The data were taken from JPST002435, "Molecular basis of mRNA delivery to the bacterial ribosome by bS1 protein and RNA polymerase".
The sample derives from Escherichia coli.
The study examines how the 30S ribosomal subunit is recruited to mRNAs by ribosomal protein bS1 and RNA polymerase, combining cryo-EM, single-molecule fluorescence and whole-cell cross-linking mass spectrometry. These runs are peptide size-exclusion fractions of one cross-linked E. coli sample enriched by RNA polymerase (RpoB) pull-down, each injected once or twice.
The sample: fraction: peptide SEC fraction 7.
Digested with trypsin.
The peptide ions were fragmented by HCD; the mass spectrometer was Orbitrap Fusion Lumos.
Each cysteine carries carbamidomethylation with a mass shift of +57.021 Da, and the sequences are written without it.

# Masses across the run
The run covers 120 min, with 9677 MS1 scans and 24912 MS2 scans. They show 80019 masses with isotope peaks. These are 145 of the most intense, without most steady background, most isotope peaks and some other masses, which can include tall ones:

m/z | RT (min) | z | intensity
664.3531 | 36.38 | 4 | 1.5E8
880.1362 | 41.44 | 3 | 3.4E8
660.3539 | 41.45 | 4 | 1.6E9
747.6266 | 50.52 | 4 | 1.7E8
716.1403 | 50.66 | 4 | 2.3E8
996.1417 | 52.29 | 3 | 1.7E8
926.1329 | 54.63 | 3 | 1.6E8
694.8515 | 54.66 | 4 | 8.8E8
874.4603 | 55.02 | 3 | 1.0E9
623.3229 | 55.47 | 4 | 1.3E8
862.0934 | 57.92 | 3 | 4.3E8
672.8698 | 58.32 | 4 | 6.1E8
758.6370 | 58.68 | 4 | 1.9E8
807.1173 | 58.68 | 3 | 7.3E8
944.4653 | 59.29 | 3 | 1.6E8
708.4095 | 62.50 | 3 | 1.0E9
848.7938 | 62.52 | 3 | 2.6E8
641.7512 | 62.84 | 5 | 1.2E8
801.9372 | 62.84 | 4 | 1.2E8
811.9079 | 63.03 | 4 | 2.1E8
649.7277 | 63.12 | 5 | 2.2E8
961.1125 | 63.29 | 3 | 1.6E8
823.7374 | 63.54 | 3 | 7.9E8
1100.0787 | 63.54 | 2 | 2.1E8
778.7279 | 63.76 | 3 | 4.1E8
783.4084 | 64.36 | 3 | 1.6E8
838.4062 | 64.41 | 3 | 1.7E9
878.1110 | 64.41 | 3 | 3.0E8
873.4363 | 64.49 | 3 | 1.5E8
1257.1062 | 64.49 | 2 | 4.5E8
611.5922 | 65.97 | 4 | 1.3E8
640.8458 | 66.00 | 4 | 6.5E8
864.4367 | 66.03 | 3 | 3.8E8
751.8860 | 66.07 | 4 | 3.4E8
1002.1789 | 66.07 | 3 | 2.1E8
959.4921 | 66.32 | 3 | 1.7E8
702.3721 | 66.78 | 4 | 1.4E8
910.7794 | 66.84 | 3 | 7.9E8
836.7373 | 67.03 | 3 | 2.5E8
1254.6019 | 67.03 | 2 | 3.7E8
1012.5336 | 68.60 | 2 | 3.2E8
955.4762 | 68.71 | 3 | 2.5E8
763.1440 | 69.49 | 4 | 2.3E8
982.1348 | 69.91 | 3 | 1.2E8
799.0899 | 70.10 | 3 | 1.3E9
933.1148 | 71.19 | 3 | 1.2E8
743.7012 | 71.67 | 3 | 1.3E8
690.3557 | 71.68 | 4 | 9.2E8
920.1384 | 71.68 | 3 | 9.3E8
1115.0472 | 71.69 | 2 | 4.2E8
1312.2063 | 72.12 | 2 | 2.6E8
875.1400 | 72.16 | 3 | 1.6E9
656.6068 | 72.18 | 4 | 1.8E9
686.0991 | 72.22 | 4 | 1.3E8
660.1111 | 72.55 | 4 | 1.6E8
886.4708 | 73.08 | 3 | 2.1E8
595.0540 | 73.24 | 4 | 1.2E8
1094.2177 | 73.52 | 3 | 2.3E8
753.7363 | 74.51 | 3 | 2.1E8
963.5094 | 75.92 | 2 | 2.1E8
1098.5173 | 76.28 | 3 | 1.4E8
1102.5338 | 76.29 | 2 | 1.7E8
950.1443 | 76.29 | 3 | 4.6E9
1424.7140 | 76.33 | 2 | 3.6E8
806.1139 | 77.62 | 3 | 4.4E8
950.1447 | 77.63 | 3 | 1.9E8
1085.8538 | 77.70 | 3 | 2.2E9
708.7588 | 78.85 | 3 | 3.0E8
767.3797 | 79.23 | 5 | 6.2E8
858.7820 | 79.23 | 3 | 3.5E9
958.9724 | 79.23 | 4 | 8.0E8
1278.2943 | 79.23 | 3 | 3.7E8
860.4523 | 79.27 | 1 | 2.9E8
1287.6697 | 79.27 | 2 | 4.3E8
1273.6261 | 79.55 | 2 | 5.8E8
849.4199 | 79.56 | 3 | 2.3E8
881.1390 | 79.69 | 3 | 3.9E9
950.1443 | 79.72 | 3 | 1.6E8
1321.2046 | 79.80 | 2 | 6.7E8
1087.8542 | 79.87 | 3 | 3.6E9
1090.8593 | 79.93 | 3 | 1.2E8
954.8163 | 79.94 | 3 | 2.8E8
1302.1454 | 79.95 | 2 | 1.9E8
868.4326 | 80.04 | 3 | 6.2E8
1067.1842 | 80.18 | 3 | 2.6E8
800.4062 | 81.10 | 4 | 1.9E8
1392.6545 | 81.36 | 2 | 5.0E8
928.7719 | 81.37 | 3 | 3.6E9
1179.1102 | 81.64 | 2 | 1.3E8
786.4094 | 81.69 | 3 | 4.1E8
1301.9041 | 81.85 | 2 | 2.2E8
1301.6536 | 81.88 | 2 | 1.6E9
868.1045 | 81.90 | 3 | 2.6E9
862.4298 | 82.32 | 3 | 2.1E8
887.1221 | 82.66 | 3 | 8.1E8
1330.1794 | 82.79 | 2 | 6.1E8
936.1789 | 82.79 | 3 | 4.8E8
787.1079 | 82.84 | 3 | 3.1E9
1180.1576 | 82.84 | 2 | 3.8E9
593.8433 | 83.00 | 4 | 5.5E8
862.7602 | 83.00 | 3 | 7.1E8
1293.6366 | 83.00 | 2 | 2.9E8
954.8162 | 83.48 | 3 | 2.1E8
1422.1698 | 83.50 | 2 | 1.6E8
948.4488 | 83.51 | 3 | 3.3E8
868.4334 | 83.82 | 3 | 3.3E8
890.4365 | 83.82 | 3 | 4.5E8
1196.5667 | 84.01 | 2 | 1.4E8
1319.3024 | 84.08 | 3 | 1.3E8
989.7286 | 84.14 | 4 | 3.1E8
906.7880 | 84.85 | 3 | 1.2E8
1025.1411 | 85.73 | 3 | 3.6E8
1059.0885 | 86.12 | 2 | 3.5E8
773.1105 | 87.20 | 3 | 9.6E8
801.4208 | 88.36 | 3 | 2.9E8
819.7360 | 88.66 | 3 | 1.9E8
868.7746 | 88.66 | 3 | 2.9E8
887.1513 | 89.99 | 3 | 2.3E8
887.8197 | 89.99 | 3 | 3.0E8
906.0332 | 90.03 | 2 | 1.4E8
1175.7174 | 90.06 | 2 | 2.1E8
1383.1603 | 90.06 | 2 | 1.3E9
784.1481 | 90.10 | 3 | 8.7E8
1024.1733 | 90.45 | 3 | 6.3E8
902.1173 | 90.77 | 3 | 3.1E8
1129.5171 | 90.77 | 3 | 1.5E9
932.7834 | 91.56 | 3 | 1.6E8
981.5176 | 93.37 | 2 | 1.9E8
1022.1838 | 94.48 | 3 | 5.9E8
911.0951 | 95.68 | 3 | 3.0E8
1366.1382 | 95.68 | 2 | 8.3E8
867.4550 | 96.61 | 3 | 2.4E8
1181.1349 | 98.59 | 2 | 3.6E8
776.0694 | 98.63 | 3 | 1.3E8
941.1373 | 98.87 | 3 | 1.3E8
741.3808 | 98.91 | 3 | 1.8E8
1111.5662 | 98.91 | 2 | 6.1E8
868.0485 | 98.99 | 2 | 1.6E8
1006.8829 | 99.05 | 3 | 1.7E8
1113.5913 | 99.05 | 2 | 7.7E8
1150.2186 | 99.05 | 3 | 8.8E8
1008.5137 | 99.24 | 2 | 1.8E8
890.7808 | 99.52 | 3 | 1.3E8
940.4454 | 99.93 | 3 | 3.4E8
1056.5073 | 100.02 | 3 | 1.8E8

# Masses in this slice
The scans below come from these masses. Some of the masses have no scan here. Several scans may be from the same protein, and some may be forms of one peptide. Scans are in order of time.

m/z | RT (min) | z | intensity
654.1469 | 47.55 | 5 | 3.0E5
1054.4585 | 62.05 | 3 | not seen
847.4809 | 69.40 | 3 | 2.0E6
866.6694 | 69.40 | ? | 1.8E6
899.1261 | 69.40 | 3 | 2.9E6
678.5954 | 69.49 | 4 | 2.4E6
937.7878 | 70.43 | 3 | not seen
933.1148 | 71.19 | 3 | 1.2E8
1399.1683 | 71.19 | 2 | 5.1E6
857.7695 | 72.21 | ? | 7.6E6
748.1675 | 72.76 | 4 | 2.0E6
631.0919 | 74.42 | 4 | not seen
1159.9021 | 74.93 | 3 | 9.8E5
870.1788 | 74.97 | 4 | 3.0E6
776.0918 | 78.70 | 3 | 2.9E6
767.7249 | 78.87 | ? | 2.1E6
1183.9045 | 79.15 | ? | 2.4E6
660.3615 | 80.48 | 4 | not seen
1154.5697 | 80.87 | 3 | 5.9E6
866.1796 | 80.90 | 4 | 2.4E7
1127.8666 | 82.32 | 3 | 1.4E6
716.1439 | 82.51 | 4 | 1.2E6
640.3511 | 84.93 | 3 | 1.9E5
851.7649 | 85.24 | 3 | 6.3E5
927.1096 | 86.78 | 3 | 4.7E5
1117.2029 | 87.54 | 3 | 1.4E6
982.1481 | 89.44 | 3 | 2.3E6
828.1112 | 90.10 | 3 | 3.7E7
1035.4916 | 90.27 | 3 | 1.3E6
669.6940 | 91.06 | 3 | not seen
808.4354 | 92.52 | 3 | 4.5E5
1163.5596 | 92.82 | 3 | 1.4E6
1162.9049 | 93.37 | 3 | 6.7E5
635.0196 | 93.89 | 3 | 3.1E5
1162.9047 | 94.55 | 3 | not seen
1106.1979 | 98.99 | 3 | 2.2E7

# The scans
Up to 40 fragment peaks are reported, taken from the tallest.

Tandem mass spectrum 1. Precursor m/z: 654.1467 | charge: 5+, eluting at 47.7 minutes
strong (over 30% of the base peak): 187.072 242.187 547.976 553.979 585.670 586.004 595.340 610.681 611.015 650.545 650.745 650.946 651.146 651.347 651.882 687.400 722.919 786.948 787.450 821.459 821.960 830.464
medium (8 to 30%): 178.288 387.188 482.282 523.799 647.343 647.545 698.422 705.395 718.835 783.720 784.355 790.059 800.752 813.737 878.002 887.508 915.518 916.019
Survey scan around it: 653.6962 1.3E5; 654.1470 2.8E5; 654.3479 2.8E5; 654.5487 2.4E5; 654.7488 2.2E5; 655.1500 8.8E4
Peak identities: none
Best match: no peptide assigned

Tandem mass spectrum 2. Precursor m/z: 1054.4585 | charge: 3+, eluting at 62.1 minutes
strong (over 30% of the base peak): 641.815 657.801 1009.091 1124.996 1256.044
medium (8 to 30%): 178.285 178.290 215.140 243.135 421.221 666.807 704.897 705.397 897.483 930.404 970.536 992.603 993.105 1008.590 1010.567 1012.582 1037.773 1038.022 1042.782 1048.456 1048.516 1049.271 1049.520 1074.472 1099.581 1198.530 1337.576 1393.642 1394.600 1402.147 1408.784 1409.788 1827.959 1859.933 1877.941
Peak identities: none
Best match: no confident match

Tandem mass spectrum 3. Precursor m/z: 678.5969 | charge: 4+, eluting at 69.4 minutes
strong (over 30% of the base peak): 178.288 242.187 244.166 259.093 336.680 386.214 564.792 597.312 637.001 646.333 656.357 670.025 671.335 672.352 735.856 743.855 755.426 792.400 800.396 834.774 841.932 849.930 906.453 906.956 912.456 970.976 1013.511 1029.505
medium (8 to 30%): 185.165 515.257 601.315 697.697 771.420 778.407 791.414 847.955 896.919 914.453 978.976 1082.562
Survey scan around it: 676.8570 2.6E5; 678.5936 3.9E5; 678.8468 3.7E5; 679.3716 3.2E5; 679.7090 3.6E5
Peak identities:
ion	m/z
internal EE	259.093
b6++	336.680
b7++	386.214
b9++	515.257
b10++	564.792
y5	597.312
b5	601.315
y12++	671.335
b6	672.352
y13++	735.856
b7	771.420
y14++	792.400
y15++	841.932
y16++	906.453
y16++ isotope	906.956
y8	912.456
y17++	970.976
b9	1029.505
y10	1082.562
Best match: RISPM[+15.9949]AVEEVIEMQGLSLDPTSHR (90%)

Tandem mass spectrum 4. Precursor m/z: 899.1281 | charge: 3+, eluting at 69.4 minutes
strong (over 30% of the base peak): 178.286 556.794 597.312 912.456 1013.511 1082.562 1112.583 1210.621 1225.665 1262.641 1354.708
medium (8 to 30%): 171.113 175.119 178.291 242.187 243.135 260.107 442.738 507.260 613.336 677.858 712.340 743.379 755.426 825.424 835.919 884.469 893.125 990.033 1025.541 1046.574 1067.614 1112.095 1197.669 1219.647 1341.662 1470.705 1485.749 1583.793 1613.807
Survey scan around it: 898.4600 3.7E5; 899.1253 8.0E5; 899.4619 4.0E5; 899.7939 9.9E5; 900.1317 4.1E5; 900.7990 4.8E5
Compared with scan 3, this peptide measures about 16.00 Da lighter. Shared peaks include that scan's y5, y8 and y10. Shifted by that mass, divided by the ion's charge: that scan's b7 to 755.426, b9 to 1013.511, b9++ to 507.260, b10++ to 556.794.
Peak identities:
ion	m/z
internal AV	171.113
y1	175.119
internal IE	243.135
internal MQ	260.107
b8++	442.738
b9++	507.260
b10++	556.794
y5	597.312
b11++	613.336
b12++	677.858
y6	712.340
b13++	743.379
b7	755.426
y7	825.424
b15++	835.919
b8	884.469
prec-H2O+++	893.125
y8	912.456
b9	1013.511
y9	1025.541
y10	1082.562
b10	1112.583
a11	1197.669
y11	1210.621
b11	1225.665
y12	1341.662
b12	1354.708
y13	1470.705
b13	1485.749
y14	1583.793
b14	1613.807
Best match: RISPMAVEEVIEMQGLSLDPTSHR (99%)

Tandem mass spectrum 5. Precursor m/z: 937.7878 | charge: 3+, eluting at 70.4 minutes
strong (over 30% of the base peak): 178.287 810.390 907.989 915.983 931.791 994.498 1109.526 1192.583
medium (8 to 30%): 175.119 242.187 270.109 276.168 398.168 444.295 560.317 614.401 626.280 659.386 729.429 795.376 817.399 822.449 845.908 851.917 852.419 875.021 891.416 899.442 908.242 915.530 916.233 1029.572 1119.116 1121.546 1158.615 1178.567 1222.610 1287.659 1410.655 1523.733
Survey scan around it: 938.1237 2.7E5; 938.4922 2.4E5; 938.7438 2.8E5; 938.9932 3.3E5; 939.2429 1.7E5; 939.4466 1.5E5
Peak identities: none
Best match: none found

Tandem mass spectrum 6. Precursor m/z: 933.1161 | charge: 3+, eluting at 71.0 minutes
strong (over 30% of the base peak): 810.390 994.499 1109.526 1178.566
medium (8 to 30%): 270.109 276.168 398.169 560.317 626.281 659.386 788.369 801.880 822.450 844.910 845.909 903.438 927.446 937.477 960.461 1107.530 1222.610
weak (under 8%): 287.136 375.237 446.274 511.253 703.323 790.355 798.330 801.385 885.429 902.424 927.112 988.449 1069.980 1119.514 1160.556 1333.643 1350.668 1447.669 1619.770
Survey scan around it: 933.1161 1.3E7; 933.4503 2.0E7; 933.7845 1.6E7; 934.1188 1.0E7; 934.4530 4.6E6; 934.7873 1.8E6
Peak identities:
ion	m/z
internal PGD	270.109
y2	276.168
y3	375.237
internal PGDQ	398.169
y4	446.274
internal PGDQL	511.253
y5	560.317
internal PGDQLD	626.281
y6	659.386
b6	703.323
b15++	788.369
b7	790.355
y15-H2O++	801.385
y15-NH3++	801.880
y15++	810.390
y7	822.450
b16++	844.910
y16++	845.909
b8-H2O	885.429
b17++	902.424
b8	903.438
prec-H2O+++	927.112
prec-NH3+++	927.446
y8	937.477
b9	960.461
b19++	988.449
y9	994.499
b20++	1069.980
b10	1107.530
y10	1109.526
b21++	1119.514
b11-H2O	1160.556
b11	1178.566
y11	1222.610
y12-NH3	1333.643
y12	1350.668
b14	1447.669
y15	1619.770
Best match: FDGFVHSIGFAPGDQLDGDYVNAVTR (99%)

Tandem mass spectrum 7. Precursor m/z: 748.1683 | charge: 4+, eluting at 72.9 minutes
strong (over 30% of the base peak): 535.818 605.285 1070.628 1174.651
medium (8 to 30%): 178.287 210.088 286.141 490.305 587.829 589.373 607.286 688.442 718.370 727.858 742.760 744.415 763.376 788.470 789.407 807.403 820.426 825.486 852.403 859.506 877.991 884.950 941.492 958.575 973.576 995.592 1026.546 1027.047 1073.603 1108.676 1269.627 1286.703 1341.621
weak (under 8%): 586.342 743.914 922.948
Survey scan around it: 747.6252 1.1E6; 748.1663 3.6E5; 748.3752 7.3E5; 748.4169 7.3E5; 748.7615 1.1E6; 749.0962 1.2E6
Peak identities:
ion	m/z
internal AVD	286.141
y5	607.286
prec-NH3++++	743.914
y7	807.403
y14++	820.426
b9	825.486
y15++	884.950
y16++	941.492
b11	995.592
y18++	1026.546
y18++ isotope	1027.047
b12	1108.676
y11	1269.627
Best match: KAVVAAVDALGLLEEIKPHDLTVPYGDR (90%)

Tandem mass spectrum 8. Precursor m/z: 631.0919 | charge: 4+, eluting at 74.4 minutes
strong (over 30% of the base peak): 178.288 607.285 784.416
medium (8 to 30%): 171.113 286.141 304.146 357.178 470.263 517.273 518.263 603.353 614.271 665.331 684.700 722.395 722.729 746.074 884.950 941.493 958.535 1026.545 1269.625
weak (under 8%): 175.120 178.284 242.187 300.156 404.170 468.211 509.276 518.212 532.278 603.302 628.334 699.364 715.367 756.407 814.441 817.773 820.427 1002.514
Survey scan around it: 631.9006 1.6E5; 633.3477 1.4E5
Against scan 7, the neutral mass is about 468.31 Da lighter. Shared peaks include scan 7's y5, y11, y14++, y15++, y16++ and y18++. Shifted by that mass: that scan's b9 to 357.178 (b4 here).
Peak identities:
ion	m/z
b2	171.113
y1	175.120
internal IK	242.187
b3	286.141
internal DAL	300.156
y5++	304.146
b4	357.178
b5	470.263
b6-H2O	509.276
y9++	518.263
y5	607.285
y18+++	684.700
y12++	699.364
y19+++	722.395
y19+++ isotope	722.729
y20+++	746.074
y21+++	784.416
y14++	820.427
y15++	884.950
y16++	941.493
y18++	1026.545
y11	1269.625
Best match: AVDALGLLEEIKPHDLTVPYGDR (99%)

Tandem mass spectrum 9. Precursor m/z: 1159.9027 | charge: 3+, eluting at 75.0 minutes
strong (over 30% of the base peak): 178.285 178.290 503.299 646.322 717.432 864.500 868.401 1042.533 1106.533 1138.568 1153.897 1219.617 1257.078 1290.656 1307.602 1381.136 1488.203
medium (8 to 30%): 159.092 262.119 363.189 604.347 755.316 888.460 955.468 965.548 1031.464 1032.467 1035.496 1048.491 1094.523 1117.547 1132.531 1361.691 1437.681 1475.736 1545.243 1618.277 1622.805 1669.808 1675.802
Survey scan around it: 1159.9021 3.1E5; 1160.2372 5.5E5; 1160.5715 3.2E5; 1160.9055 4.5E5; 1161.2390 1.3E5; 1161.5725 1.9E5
Peak identities:
ion	m/z
imm(W)	159.092
internal NF	262.119
y3	363.189
b4	503.299
b5	604.347
y5	646.322
b6	717.432
b7	864.500
y7	888.460
y16++	955.468
b8	965.548
y8	1035.496
y9-CH4SO	1042.533
b19++	1094.523
y9	1106.533
prec-CH4SO+++	1138.568
prec-H2O+++	1153.897
y10	1219.617
y22++	1257.078
y11	1290.656
y23++	1307.602
y12	1361.691
y24++	1381.136
y25++	1437.681
y13	1475.736
y26++	1488.203
y28++	1618.277
y14	1622.805
b15	1669.808
Best match: KNFITLFTGNETSDTWFNAAIAM[+15.9949]NKPWSEK (99%)

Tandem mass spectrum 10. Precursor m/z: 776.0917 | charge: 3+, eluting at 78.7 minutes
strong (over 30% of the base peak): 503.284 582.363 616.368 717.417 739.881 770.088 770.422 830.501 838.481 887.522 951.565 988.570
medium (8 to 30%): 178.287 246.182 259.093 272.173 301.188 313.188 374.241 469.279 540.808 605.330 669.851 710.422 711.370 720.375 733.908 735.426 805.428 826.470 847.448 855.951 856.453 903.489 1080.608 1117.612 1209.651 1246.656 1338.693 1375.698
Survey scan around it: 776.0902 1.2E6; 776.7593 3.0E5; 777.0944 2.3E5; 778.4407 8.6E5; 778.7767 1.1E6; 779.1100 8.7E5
Peak identities:
ion	m/z
y2	246.182
internal EE	259.093
b3	313.188
y3	374.241
b4	469.279
y4	503.284
b9++	540.808
b5	582.363
b10++	605.330
y5	616.368
b11++	669.851
b6	710.422
b12-H2O++	711.370
y6	717.417
b12++	720.375
b13-H2O++	739.881
prec-H2O+++	770.088
prec-NH3+++	770.422
b14++	805.428
y7	830.501
b7	838.481
b15++	855.951
b15++ isotope	856.453
y8	887.522
b16-H2O++	903.489
b8	951.565
y9	988.570
b9	1080.608
y10	1117.612
b10	1209.651
y11	1246.656
b11	1338.693
y12	1375.698
Best match: ALQK[+27.9949]LQQIEEETGLTIEQVK (30%)

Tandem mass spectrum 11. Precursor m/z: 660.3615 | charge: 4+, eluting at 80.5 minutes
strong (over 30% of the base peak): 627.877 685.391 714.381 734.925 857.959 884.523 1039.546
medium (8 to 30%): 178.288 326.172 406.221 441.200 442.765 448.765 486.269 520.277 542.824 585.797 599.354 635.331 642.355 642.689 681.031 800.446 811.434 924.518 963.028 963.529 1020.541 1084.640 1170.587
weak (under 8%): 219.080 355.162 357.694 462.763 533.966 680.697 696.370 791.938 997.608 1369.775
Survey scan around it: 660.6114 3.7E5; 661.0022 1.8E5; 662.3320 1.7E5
Peak identities:
ion	m/z
internal IDP	326.172
b7++	357.694
b8++	406.221
internal DPLD	441.200
y7++	442.765
b9++	462.763
b5	486.269
b10++	520.277
y14+++	533.966
y9++	542.824
b11++	585.797
b6	599.354
y11++	627.877
b12++	635.331
y17+++	642.355
y17+++ isotope	642.689
y18+++	680.697
y18+++ isotope	681.031
y12++	685.391
b7-H2O	696.370
b7	714.381
y13++	734.925
y14-NH3++	791.938
y14++	800.446
b8	811.434
y15++	857.959
y7	884.523
b9	924.518
y17++	963.028
y17++ isotope	963.529
y8	997.608
y18++	1020.541
b10	1039.546
y9	1084.640
b11	1170.587
y12	1369.775
Best match: SKGNVIDPLDMVDGISLPELLEKR (99%)

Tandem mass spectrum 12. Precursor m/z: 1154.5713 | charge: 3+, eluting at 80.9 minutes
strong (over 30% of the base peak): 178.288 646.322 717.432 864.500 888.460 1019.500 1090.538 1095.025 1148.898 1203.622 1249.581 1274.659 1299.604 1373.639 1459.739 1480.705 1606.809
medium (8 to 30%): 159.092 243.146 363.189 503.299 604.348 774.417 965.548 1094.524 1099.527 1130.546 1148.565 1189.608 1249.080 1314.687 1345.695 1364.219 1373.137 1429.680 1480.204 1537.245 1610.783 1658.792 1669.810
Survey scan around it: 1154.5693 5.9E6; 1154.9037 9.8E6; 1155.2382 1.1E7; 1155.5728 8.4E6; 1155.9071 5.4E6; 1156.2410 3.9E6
Against scan 9, this peptide measures about 15.99 Da lighter. Recurring here: scan 9's b6, b7, b8, b15, b19++, y3, y5 and y7. Moved by the same mass: scan 9's y8 to 1019.500, y9 to 1090.538, y10 to 1203.622, y11 to 1274.659, y12 to 1345.695.
Peak identities:
ion	m/z
imm(W)	159.092
b2	243.146
y3	363.189
b4	503.299
b5	604.348
y5	646.322
b6	717.432
y6	774.417
b7	864.500
y7	888.460
b8	965.548
y8	1019.500
y9	1090.538
b19++	1094.524
b19++ isotope	1095.025
prec-H2O+++	1148.565
prec-NH3+++	1148.898
y10	1203.622
y22++	1249.080
y22++ isotope	1249.581
y11	1274.659
y23++	1299.604
y12	1345.695
y24++	1373.137
y24++ isotope	1373.639
y25++	1429.680
y13	1459.739
y26++	1480.204
y26++ isotope	1480.705
y14	1606.809
y29-NH3++	1658.792
b15	1669.810
Best match: KNFITLFTGNETSDTWFNAAIAMNKPWSEK (99%)

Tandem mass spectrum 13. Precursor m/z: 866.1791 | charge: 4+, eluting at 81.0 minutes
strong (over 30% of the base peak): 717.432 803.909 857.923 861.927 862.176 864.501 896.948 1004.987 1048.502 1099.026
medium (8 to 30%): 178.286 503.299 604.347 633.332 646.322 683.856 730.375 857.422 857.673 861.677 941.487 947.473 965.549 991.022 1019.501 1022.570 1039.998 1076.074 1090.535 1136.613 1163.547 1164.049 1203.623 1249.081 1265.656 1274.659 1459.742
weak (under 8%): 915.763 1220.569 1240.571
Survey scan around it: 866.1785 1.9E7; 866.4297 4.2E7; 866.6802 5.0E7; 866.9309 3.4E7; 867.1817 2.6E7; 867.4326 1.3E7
The same neutral mass as scan 12, in a different charge state and at about the same time. Shared peaks include that scan's b8, y5, y8, y9, y10, y11, y13 and y22++.
Peak identities:
ion	m/z
b4	503.299
b5	604.347
b11++	633.332
y5	646.322
b12++	683.856
b6	717.432
y13++	730.375
y14++	803.909
prec-H2O++++	861.677
prec-NH3++++	861.927
prec-NH3++++ isotope	862.176
b7	864.501
y15++	896.948
y24+++	915.763
y16++	947.473
b8	965.549
y17++	1004.987
y8	1019.501
b9	1022.570
y18-NH3++	1039.998
y18++	1048.502
y9	1090.535
y19++	1099.026
b10	1136.613
y20++	1163.547
y20++ isotope	1164.049
y10	1203.623
y21++	1220.569
y22-NH3++	1240.571
y22++	1249.081
b11	1265.656
y11	1274.659
y13	1459.742
Best match: KNFITLFTGNETSDTWFNAAIAMNKPWSEK (99%)

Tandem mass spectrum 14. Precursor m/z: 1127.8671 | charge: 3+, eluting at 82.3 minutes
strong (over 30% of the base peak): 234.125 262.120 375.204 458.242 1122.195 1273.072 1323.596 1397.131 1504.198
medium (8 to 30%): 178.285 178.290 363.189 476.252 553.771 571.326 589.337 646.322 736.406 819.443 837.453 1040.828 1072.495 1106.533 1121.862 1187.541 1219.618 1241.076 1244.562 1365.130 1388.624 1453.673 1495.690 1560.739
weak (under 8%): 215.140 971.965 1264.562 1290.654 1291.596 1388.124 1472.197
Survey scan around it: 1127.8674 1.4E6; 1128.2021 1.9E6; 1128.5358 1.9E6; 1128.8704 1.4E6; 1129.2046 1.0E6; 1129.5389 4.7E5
Against scan 9, the neutral mass is about 96.11 Da lighter. Recurring here: scan 9's y3, y5, y9, y10 and y11.
Peak identities:
ion	m/z
internal IT	215.140
a2	234.125
b2	262.120
y3	363.189
b3	375.204
b4-H2O	458.242
b4	476.252
y9++	553.771
b5-H2O	571.326
b5	589.337
y5	646.322
b6	736.406
b7-H2O	819.443
b7	837.453
y27+++	1040.828
y18++	1072.495
y9	1106.533
prec-H2O+++	1121.862
prec-NH3+++	1122.195
y20++	1187.541
y10	1219.618
y22-CH4SO++	1241.076
y21++	1244.562
y22-NH3++	1264.562
y22++	1273.072
y11	1290.654
y23-CH4SO++	1291.596
y23++	1323.596
y24-CH4SO++	1365.130
y24-H2O++	1388.124
y24-NH3++	1388.624
y24++	1397.131
y25++	1453.673
y26-CH4SO++	1472.197
y26-NH3++	1495.690
y26++	1504.198
y27++	1560.739
Best match: NFITLFTGNETSDTW[+31.9898]FNAAIAM[+15.9949]NKPWSEK (80%)

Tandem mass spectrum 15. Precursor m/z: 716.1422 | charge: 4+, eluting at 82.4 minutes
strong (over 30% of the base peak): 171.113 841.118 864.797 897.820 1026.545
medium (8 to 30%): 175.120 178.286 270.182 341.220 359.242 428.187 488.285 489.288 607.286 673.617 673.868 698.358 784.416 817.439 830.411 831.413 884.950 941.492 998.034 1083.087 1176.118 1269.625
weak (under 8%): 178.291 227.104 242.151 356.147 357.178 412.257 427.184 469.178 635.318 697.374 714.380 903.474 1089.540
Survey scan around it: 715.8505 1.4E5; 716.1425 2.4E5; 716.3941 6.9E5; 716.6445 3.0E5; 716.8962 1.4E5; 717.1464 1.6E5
Against scan 7, the neutral mass is about 128.10 Da lighter. Recurring here: scan 7's y5, y11, y15++, y16++ and y18++.
Peak identities:
ion	m/z
b2	171.113
y1	175.120
internal VAA	242.151
b3	270.182
b4	341.220
internal AAVD	357.178
b5	412.257
y5	607.286
y11++	635.318
y25++++	673.617
y25++++ isotope	673.868
y21+++	784.416
y22+++	817.439
y23+++	841.118
y24+++	864.797
y15++	884.950
y25+++	897.820
y16++	941.492
y17++	998.034
y18++	1026.545
y19++	1083.087
y21++	1176.118
y11	1269.625
Best match: AVVAAVDALGLLEEIKPHDLTVPYGDR (99%)

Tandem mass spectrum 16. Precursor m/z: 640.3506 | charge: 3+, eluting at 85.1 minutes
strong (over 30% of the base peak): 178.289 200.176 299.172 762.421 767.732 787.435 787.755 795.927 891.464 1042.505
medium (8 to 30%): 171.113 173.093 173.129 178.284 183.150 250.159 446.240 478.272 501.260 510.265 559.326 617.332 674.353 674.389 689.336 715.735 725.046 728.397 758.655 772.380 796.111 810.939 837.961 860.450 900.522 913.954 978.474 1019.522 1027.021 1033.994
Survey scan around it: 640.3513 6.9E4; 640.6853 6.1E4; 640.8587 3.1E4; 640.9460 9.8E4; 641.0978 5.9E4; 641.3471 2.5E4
Peak identities: none
Best match: no confident match

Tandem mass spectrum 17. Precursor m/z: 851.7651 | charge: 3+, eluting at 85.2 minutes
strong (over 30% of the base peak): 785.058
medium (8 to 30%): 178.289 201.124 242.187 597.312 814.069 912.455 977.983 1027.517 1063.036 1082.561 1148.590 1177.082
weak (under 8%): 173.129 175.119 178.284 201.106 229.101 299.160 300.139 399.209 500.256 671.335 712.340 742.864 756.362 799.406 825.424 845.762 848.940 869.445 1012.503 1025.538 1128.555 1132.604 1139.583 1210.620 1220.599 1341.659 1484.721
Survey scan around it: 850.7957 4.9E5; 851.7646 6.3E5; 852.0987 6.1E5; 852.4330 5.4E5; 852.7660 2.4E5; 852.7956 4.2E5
Against scan 4, this peptide measures about 142.09 Da lighter. The peaks in common include scan 4's y5, y6, y7, y8, y9, y10, y11 and y12.
Peak identities:
ion	m/z
a2	173.129
y1	175.119
internal PM-CO	201.106
b2	201.124
internal PM	229.101
y5++	299.160
internal PMA	300.139
y3	399.209
b5	500.256
y5	597.312
y12++	671.335
y6	712.340
y13++	742.864
y21+++	785.058
y14++	799.406
y22+++	814.069
y7	825.424
prec-H2O+++	845.762
y15++	848.940
y8	912.455
y17++	977.983
y9	1025.538
y18++	1027.517
y19++	1063.036
y10	1082.561
y20++	1128.555
y21++	1177.082
y11	1210.620
y22++	1220.599
y12	1341.659
y13	1484.721
Best match: ISPMAVEEVIE[+14.0157]MQGLSLDPTSHR (90%)

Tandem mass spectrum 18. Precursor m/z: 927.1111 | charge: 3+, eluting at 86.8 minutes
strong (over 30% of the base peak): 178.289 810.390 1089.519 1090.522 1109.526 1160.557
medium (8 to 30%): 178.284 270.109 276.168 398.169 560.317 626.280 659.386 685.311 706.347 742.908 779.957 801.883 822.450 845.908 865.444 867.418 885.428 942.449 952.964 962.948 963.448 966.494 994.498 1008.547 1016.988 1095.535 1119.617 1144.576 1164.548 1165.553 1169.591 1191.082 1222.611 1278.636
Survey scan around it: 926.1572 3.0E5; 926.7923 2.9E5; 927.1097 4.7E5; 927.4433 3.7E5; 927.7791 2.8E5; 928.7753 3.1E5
Peak identities:
ion	m/z
internal PGD	270.109
y2	276.168
internal PGDQ	398.169
y5	560.317
internal PGDQLD	626.280
y6	659.386
b6	685.311
y15-NH3++	801.883
y15++	810.390
y7	822.450
y16++	845.908
b8-H2O	867.418
b8	885.428
b9	942.449
y9	994.498
b10	1089.519
y10	1109.526
b11	1160.557
y11	1222.611
Best match: FD[-18.0106]GFVHSIGFAPGDQLDGDYVNAVTR (30%) / FDGFVHS[-18.0106]IGFAPGDQLDGDYVNAVTR (5%)
Same sequence; the site is what is uncertain.

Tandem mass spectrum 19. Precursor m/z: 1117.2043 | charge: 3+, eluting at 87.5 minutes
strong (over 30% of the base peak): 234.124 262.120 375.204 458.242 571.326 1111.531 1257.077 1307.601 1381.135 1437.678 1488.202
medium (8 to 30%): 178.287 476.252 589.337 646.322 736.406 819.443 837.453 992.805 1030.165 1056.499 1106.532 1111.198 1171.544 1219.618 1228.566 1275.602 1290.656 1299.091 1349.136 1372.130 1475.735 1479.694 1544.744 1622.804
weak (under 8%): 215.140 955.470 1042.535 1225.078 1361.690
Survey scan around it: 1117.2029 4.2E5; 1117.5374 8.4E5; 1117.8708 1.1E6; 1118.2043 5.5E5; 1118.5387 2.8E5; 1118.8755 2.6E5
Against scan 9, this peptide measures about 128.10 Da lighter. Recurring here: scan 9's y13, y14, y16++, y22++, y23++, y24++, y25++ and y26++. Moved by the same mass: scan 9's b4 to 375.204 (b3 here), b5 to 476.252 (b4 here), b6 to 589.337 (b5 here), b7 to 736.406 (b6 here), b8 to 837.453 (b7 here).
Peak identities:
ion	m/z
internal IT	215.140
a2	234.124
b2	262.120
b3	375.204
b4-H2O	458.242
b4	476.252
b5-H2O	571.326
b5	589.337
y5	646.322
b6	736.406
b7-H2O	819.443
b7	837.453
y16++	955.470
y27+++	1030.165
y9-CH4SO	1042.535
y18++	1056.499
y9	1106.532
prec-H2O+++	1111.198
prec-NH3+++	1111.531
y20++	1171.544
y10	1219.618
y22-CH4SO++	1225.078
y21++	1228.566
y22++	1257.077
y23-CH4SO++	1275.602
y11	1290.656
y23-NH3++	1299.091
y23++	1307.601
y24-CH4SO++	1349.136
y12	1361.690
y24-H2O++	1372.130
y24++	1381.135
y25++	1437.678
y13	1475.735
y26-NH3++	1479.694
y26++	1488.202
y27++	1544.744
y14	1622.804
Best match: NFITLFTGNETSDTWFNAAIAM[+15.9949]NKPWSEK (99%)

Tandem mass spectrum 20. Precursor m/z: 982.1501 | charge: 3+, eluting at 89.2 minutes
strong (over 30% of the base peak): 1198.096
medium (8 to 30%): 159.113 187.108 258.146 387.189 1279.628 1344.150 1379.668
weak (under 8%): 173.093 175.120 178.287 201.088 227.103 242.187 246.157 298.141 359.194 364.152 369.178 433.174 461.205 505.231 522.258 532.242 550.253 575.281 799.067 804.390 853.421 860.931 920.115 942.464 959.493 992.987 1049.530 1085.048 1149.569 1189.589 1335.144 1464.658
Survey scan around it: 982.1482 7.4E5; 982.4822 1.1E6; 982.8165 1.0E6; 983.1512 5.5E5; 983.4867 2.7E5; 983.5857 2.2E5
Peak identities:
ion	m/z
a2	159.113
internal AE-CO	173.093
y1	175.120
b2	187.108
internal AE	201.088
internal PE	227.103
y2	246.157
b3	258.146
internal PEA	298.141
a4	359.194
internal AEY	364.152
b4-H2O	369.178
b4	387.189
internal AEYP	461.205
a5	522.258
b5-H2O	532.242
b5	550.253
y5	575.281
y13++	804.390
y14++	860.931
y23+++	920.115
y15++	942.464
y8	959.493
y16++	992.987
y17++	1049.530
y18++	1085.048
y19++	1149.569
y20-NH3++	1189.589
y20++	1198.096
y21++	1279.628
y22-H2O++	1335.144
y22++	1344.150
y23++	1379.668
Best match: SVAEYPEAITYLLEQYDRVEAEEAR (99%)

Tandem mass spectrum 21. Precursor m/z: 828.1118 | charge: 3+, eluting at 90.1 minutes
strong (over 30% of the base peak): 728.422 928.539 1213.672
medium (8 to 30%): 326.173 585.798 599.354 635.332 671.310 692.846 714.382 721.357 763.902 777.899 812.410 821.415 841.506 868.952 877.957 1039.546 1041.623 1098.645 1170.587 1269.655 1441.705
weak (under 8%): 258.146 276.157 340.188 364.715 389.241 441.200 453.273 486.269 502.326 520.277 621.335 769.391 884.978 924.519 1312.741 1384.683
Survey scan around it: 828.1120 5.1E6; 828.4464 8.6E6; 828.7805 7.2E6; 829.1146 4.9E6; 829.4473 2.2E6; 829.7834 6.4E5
Relative to scan 11, this peptide measures about 156.10 Da lighter. Shared peaks include scan 11's b6, b7, b9, b10, b10++, b11, b11++ and b12++. Shifted by that mass, divided by the ion's charge: that scan's y7 to 728.422 (y6 here), y7++ to 364.715 (y6++ here), y8 to 841.506 (y7 here), y9 to 928.539 (y8 here), y12 to 1213.672 (y11 here).
Peak identities:
ion	m/z
y2-H2O	258.146
y2	276.157
internal IDP	326.173
internal LPE	340.188
y6++	364.715
y3	389.241
internal DPLD	441.200
internal LPEL	453.273
b5	486.269
y4	502.326
b10++	520.277
b11++	585.798
b6	599.354
b12++	635.332
internal PLDMVD	671.310
b13++	692.846
b7	714.382
b14++	721.357
y6	728.422
b15-NH3++	769.391
b15++	777.899
b16-H2O++	812.410
b16++	821.415
y7	841.506
b17-H2O++	868.952
b17++	877.957
y16++	884.978
b9	924.519
y8	928.539
b10	1039.546
y9	1041.623
y10	1098.645
b11	1170.587
y11	1213.672
b12	1269.655
y12	1312.741
b13	1384.683
b14	1441.705
Best match: SKGNVIDPLDMVDGISLPELLEK (99%)

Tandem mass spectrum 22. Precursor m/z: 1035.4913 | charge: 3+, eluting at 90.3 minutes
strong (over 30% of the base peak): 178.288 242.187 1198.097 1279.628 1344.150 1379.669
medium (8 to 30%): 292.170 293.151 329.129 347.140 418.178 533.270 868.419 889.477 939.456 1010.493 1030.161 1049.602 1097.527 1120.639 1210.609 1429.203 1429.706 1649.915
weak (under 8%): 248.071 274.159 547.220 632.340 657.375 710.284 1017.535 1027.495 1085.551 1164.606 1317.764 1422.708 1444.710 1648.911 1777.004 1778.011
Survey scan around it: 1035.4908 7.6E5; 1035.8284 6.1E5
Compared with scan 20, this peptide measures about 160.02 Da heavier. Recurring here: that scan's y20++, y21++, y22++ and y23++. Moved by the same mass: scan 20's b2 to 347.140 (b3 here), b3 to 418.178 (b4 here), b4 to 547.220 (b5 here), b5 to 710.284 (b6 here).
Peak identities:
ion	m/z
b2	248.071
b3-H2O	329.129
b3	347.140
b4	418.178
b5	547.220
b6	710.284
y20++	1198.097
y21++	1279.628
y22++	1344.150
y23++	1379.669
y24++	1429.203
y24++ isotope	1429.706
Best match: CSVAEYPEAITYLLEQYDRVEAEEAR (60%)

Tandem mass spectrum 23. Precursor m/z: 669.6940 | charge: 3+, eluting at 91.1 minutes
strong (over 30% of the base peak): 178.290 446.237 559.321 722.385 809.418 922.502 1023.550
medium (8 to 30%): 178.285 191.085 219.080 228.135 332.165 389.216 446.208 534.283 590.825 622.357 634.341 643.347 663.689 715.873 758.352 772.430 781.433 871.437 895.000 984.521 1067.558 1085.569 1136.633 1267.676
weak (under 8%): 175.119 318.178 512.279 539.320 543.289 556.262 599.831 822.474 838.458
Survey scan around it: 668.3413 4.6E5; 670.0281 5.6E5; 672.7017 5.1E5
Peak identities:
ion	m/z
y1	175.119
a2	191.085
b2	219.080
internal LN	228.135
y2	318.178
b3	332.165
y3	389.216
b4	446.208
y4	446.237
y9++	512.279
internal PGSALL	539.320
y5	559.321
prec-H2O+++	663.689
y6	722.385
b8	758.352
y15-H2O++	772.430
y15++	781.433
y7	809.418
y16++	838.458
b9	871.437
y17++	895.000
y8	922.502
b10	984.521
y9	1023.550
b11-H2O	1067.558
b11	1085.569
y10	1136.633
b13-H2O	1267.676
Best match: SMLNPGSALLTLSYLGAE[+14.0157]R (90%)

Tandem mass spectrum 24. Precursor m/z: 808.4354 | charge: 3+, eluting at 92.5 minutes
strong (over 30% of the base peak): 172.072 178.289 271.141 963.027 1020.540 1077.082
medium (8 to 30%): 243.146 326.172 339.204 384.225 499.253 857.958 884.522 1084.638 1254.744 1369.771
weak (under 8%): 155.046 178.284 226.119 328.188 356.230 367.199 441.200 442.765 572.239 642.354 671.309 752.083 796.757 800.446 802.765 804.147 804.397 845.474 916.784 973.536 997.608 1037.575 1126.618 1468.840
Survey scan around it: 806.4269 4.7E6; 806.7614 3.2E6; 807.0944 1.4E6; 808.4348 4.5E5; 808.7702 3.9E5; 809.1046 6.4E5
Against scan 11, the neutral mass is about 215.13 Da lighter. The peaks in common include that scan's y7++, y8, y9, y12, y14++, y15++, y17++ and y18++. Shifted by that mass: that scan's b5 to 271.141 (b3 here), b6 to 384.225 (b4 here), b7 to 499.253 (b5 here).
Peak identities:
ion	m/z
b2-NH3	155.046
b2	172.072
a3	243.146
b3	271.141
internal IDP	326.172
internal VID	328.188
a4	356.230
b4-NH3	367.199
b4	384.225
internal DPLD	441.200
y7++	442.765
b5	499.253
internal PLDMVD	671.309
y14++	800.446
prec-NH3+++	802.765
y15++	857.958
y7	884.522
y17++	963.027
y8	997.608
y18++	1020.540
y19++	1077.082
y9	1084.638
y20++	1126.618
y11	1254.744
y12	1369.771
y13	1468.840
Best match: GNVIDPLDMVDGISLPELLEKR (99%)

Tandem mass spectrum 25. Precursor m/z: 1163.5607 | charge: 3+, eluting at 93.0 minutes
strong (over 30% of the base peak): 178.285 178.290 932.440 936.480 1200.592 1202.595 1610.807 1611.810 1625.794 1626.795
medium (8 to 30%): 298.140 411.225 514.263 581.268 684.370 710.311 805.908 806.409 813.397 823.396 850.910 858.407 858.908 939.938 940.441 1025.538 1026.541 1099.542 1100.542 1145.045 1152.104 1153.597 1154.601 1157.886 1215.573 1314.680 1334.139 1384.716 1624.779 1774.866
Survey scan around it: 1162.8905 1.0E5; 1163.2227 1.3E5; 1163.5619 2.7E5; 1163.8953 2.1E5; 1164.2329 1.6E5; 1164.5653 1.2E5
Peak identities: none
Best match: unidentified

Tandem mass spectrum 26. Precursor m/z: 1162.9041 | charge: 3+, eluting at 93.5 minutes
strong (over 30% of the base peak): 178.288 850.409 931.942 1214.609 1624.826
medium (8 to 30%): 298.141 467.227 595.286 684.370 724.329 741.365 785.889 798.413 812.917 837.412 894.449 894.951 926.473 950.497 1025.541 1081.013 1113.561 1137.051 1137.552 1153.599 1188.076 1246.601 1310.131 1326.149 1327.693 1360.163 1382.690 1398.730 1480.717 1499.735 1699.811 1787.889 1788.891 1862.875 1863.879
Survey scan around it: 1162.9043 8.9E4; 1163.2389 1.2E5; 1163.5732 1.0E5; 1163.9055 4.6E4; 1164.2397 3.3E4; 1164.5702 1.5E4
Peak identities:
ion	m/z
internal PEA	298.141
y3	467.227
y4	595.286
b6	684.370
y5	724.329
b13-H2O++	741.365
b14++	785.889
b7	798.413
y13++	812.917
y6	837.412
b15++	850.409
y14++	894.449
y14++ isotope	894.951
b8	926.473
b16++	931.942
y7	950.497
b9	1025.541
y8	1113.561
b20++	1137.051
b20++ isotope	1137.552
b10	1153.599
y9	1214.609
y10	1327.693
y11	1398.730
b13	1499.735
y13	1624.826
b15	1699.811
y14	1787.889
y14 isotope	1788.891
b16	1862.875
b16 isotope	1863.879
Best match: RIEDGINQVQCSVAEYPEAITYLLEQYD[+14.0157]R (80%) / RIEDGINQVQCSVAEYPEAITYLLEQYDR[+14.0157] (10%)
Same sequence; the site is what is uncertain.

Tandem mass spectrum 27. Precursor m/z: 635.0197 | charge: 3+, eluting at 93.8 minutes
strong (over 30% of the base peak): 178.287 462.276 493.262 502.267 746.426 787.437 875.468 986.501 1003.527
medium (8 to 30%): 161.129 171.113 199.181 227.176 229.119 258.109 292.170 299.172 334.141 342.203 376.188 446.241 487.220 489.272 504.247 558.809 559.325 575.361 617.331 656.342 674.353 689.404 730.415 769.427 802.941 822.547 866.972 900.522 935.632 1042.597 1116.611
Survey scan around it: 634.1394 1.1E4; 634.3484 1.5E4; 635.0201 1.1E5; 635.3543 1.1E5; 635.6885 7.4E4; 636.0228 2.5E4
Peak identities: none
Best match: unknown

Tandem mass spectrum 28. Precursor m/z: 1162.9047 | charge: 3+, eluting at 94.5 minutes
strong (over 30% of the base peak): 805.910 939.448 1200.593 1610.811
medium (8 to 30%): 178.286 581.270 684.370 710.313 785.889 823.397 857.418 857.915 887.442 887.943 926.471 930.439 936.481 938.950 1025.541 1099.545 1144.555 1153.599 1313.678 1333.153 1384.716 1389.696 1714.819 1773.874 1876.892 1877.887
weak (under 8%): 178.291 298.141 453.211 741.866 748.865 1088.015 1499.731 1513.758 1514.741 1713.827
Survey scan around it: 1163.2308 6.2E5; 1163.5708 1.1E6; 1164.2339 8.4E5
Peak identities:
ion	m/z
internal PEA	298.141
y3	453.211
y4	581.270
b6	684.370
y5	710.313
y12-NH3++	748.865
b14++	785.889
y13++	805.910
y6	823.397
b15++	857.418
b15++ isotope	857.915
y14++	887.442
y14++ isotope	887.943
b8	926.471
b16-NH3++	930.439
y7	936.481
b16++	938.950
b16++ isotope	939.448
b9	1025.541
y8	1099.545
b10	1153.599
y9	1200.593
y10	1313.678
y11	1384.716
b13	1499.731
y12	1513.758
y13	1610.811
b15	1713.827
b15 isotope	1714.819
y14	1773.874
b16	1876.892
b16 isotope	1877.887
Best match: RIEDGINQVQCSVAE[+14.0157]YPEAITYLLEQYDR (90%)

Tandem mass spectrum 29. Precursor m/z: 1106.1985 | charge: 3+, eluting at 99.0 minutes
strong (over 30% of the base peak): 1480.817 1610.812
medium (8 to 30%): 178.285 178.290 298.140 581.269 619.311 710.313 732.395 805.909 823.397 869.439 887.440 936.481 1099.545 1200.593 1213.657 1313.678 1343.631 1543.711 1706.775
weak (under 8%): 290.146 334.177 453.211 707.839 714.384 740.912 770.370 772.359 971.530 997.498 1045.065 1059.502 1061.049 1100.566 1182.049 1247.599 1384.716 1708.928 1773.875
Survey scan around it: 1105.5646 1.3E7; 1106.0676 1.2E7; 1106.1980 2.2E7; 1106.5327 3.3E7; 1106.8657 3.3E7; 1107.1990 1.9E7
Relative to scan 28, this peptide measures about 170.12 Da lighter. The peaks in common include scan 28's y8, y9, y10, y11, y13, y13++, y14 and y14++. Moved by the same mass: scan 28's b15 to 1543.711 (b14 here), b16 to 1706.775 (b15 here).
Peak identities:
ion	m/z
y2	290.146
internal PEA	298.140
y3	453.211
y4	581.269
y5	710.313
b7	770.370
y13++	805.909
y6	823.397
b8	869.439
y14++	887.440
y7	936.481
b9	997.498
y8	1099.545
y9	1200.593
y10	1313.678
b12	1343.631
y11	1384.716
b14	1543.711
y13	1610.812
b15	1706.775
y14	1773.875
Best match: IEDGINQVQCSVAEYPEAITYLLEQYDR (99%)

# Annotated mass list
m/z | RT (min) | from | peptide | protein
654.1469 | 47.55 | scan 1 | no label | -
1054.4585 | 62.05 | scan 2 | no label | -
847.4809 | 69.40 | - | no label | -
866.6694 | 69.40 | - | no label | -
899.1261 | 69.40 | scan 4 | RISPMAVEEVIEMQGLSLDPTSHR | phoB
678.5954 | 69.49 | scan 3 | RISPM[+15.9949]AVEEVIEMQGLSLDPTSHR | phoB
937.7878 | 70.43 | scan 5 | no label | -
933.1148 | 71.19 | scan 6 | FDGFVHSIGFAPGDQLDGDYVNAVTR | fabI
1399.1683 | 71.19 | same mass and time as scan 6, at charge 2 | FDGFVHSIGFAPGDQLDGDYVNAVTR | fabI
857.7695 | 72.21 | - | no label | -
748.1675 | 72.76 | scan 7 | KAVVAAVDALGLLEEIKPHDLTVPYGDR | valS
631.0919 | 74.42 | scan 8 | AVDALGLLEEIKPHDLTVPYGDR | valS
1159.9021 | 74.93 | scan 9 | KNFITLFTGNETSDTWFNAAIAM[+15.9949]NKPWSEK | rpoD
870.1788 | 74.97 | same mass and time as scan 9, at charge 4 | KNFITLFTGNETSDTWFNAAIAM[+15.9949]NKPWSEK | rpoD
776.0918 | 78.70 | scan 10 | ALQK[+27.9949]LQQIEEETGLTIEQVK (only a guess) | rpoD, if the peptide is right
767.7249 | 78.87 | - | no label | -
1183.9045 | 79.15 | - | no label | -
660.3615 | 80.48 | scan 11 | SKGNVIDPLDMVDGISLPELLEKR | valS
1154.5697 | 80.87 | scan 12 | KNFITLFTGNETSDTWFNAAIAMNKPWSEK | rpoD
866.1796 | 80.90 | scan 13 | KNFITLFTGNETSDTWFNAAIAMNKPWSEK | rpoD
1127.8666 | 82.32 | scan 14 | NFITLFTGNETSDTW[+31.9898]FNAAIAM[+15.9949]NKPWSEK (uncertain) | rpoD, if the peptide is right
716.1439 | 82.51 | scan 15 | AVVAAVDALGLLEEIKPHDLTVPYGDR | valS
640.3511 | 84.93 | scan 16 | no label | -
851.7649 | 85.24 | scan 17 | ISPMAVEEVIE[+14.0157]MQGLSLDPTSHR | phoB
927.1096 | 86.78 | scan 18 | FD[-18.0106]GFVHSIGFAPGDQLDGDYVNAVTR (only a guess) | fabI, if the peptide is right
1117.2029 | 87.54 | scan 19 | NFITLFTGNETSDTWFNAAIAM[+15.9949]NKPWSEK | rpoD
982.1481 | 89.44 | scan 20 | SVAEYPEAITYLLEQYDRVEAEEAR | rpoD
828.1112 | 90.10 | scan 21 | SKGNVIDPLDMVDGISLPELLEK | valS
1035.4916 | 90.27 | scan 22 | CSVAEYPEAITYLLEQYDRVEAEEAR (uncertain) | rpoD, if the peptide is right
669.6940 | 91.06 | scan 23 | SMLNPGSALLTLSYLGAE[+14.0157]R | fabI
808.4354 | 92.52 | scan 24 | GNVIDPLDMVDGISLPELLEKR | valS
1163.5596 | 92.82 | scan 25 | no label | -
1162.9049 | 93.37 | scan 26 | RIEDGINQVQCSVAEYPEAITYLLEQYD[+14.0157]R (site uncertain) | rpoD
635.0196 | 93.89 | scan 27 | no label | -
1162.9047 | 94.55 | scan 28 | RIEDGINQVQCSVAE[+14.0157]YPEAITYLLEQYDR | rpoD
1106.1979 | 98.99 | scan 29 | IEDGINQVQCSVAEYPEAITYLLEQYDR | rpoD

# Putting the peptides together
- Scans 3, 4 and 17: 2 peptides of Phosphate regulon transcriptional regulatory protein PhoB (phoB, P0AFJ6). These scans cover residues 122-145 of its 229 residues.
- Scans 6 and 23: 2 peptides of Enoyl-[acyl-carrier-protein] reductase [NADH] FabI (fabI, P0AEK5). These scans cover residues 85-110 and 133-151 of its 262 residues. Scan 18 may belong here too.
- Scans 7, 8, 11, 15, 21 and 24: 6 peptides of Valine--tRNA ligase (valS, Q8XCB3). These scans cover residues 342-369 and 558-581 of its 951 residues.
- Scans 9, 12, 13, 19, 20, 26, 28 and 29: 5 peptides of RNA polymerase sigma factor RpoD (rpoD, P00579). These scans cover residues 122-157 and 300-329 of its 613 residues. Scans 10, 14 and 22 may belong here too.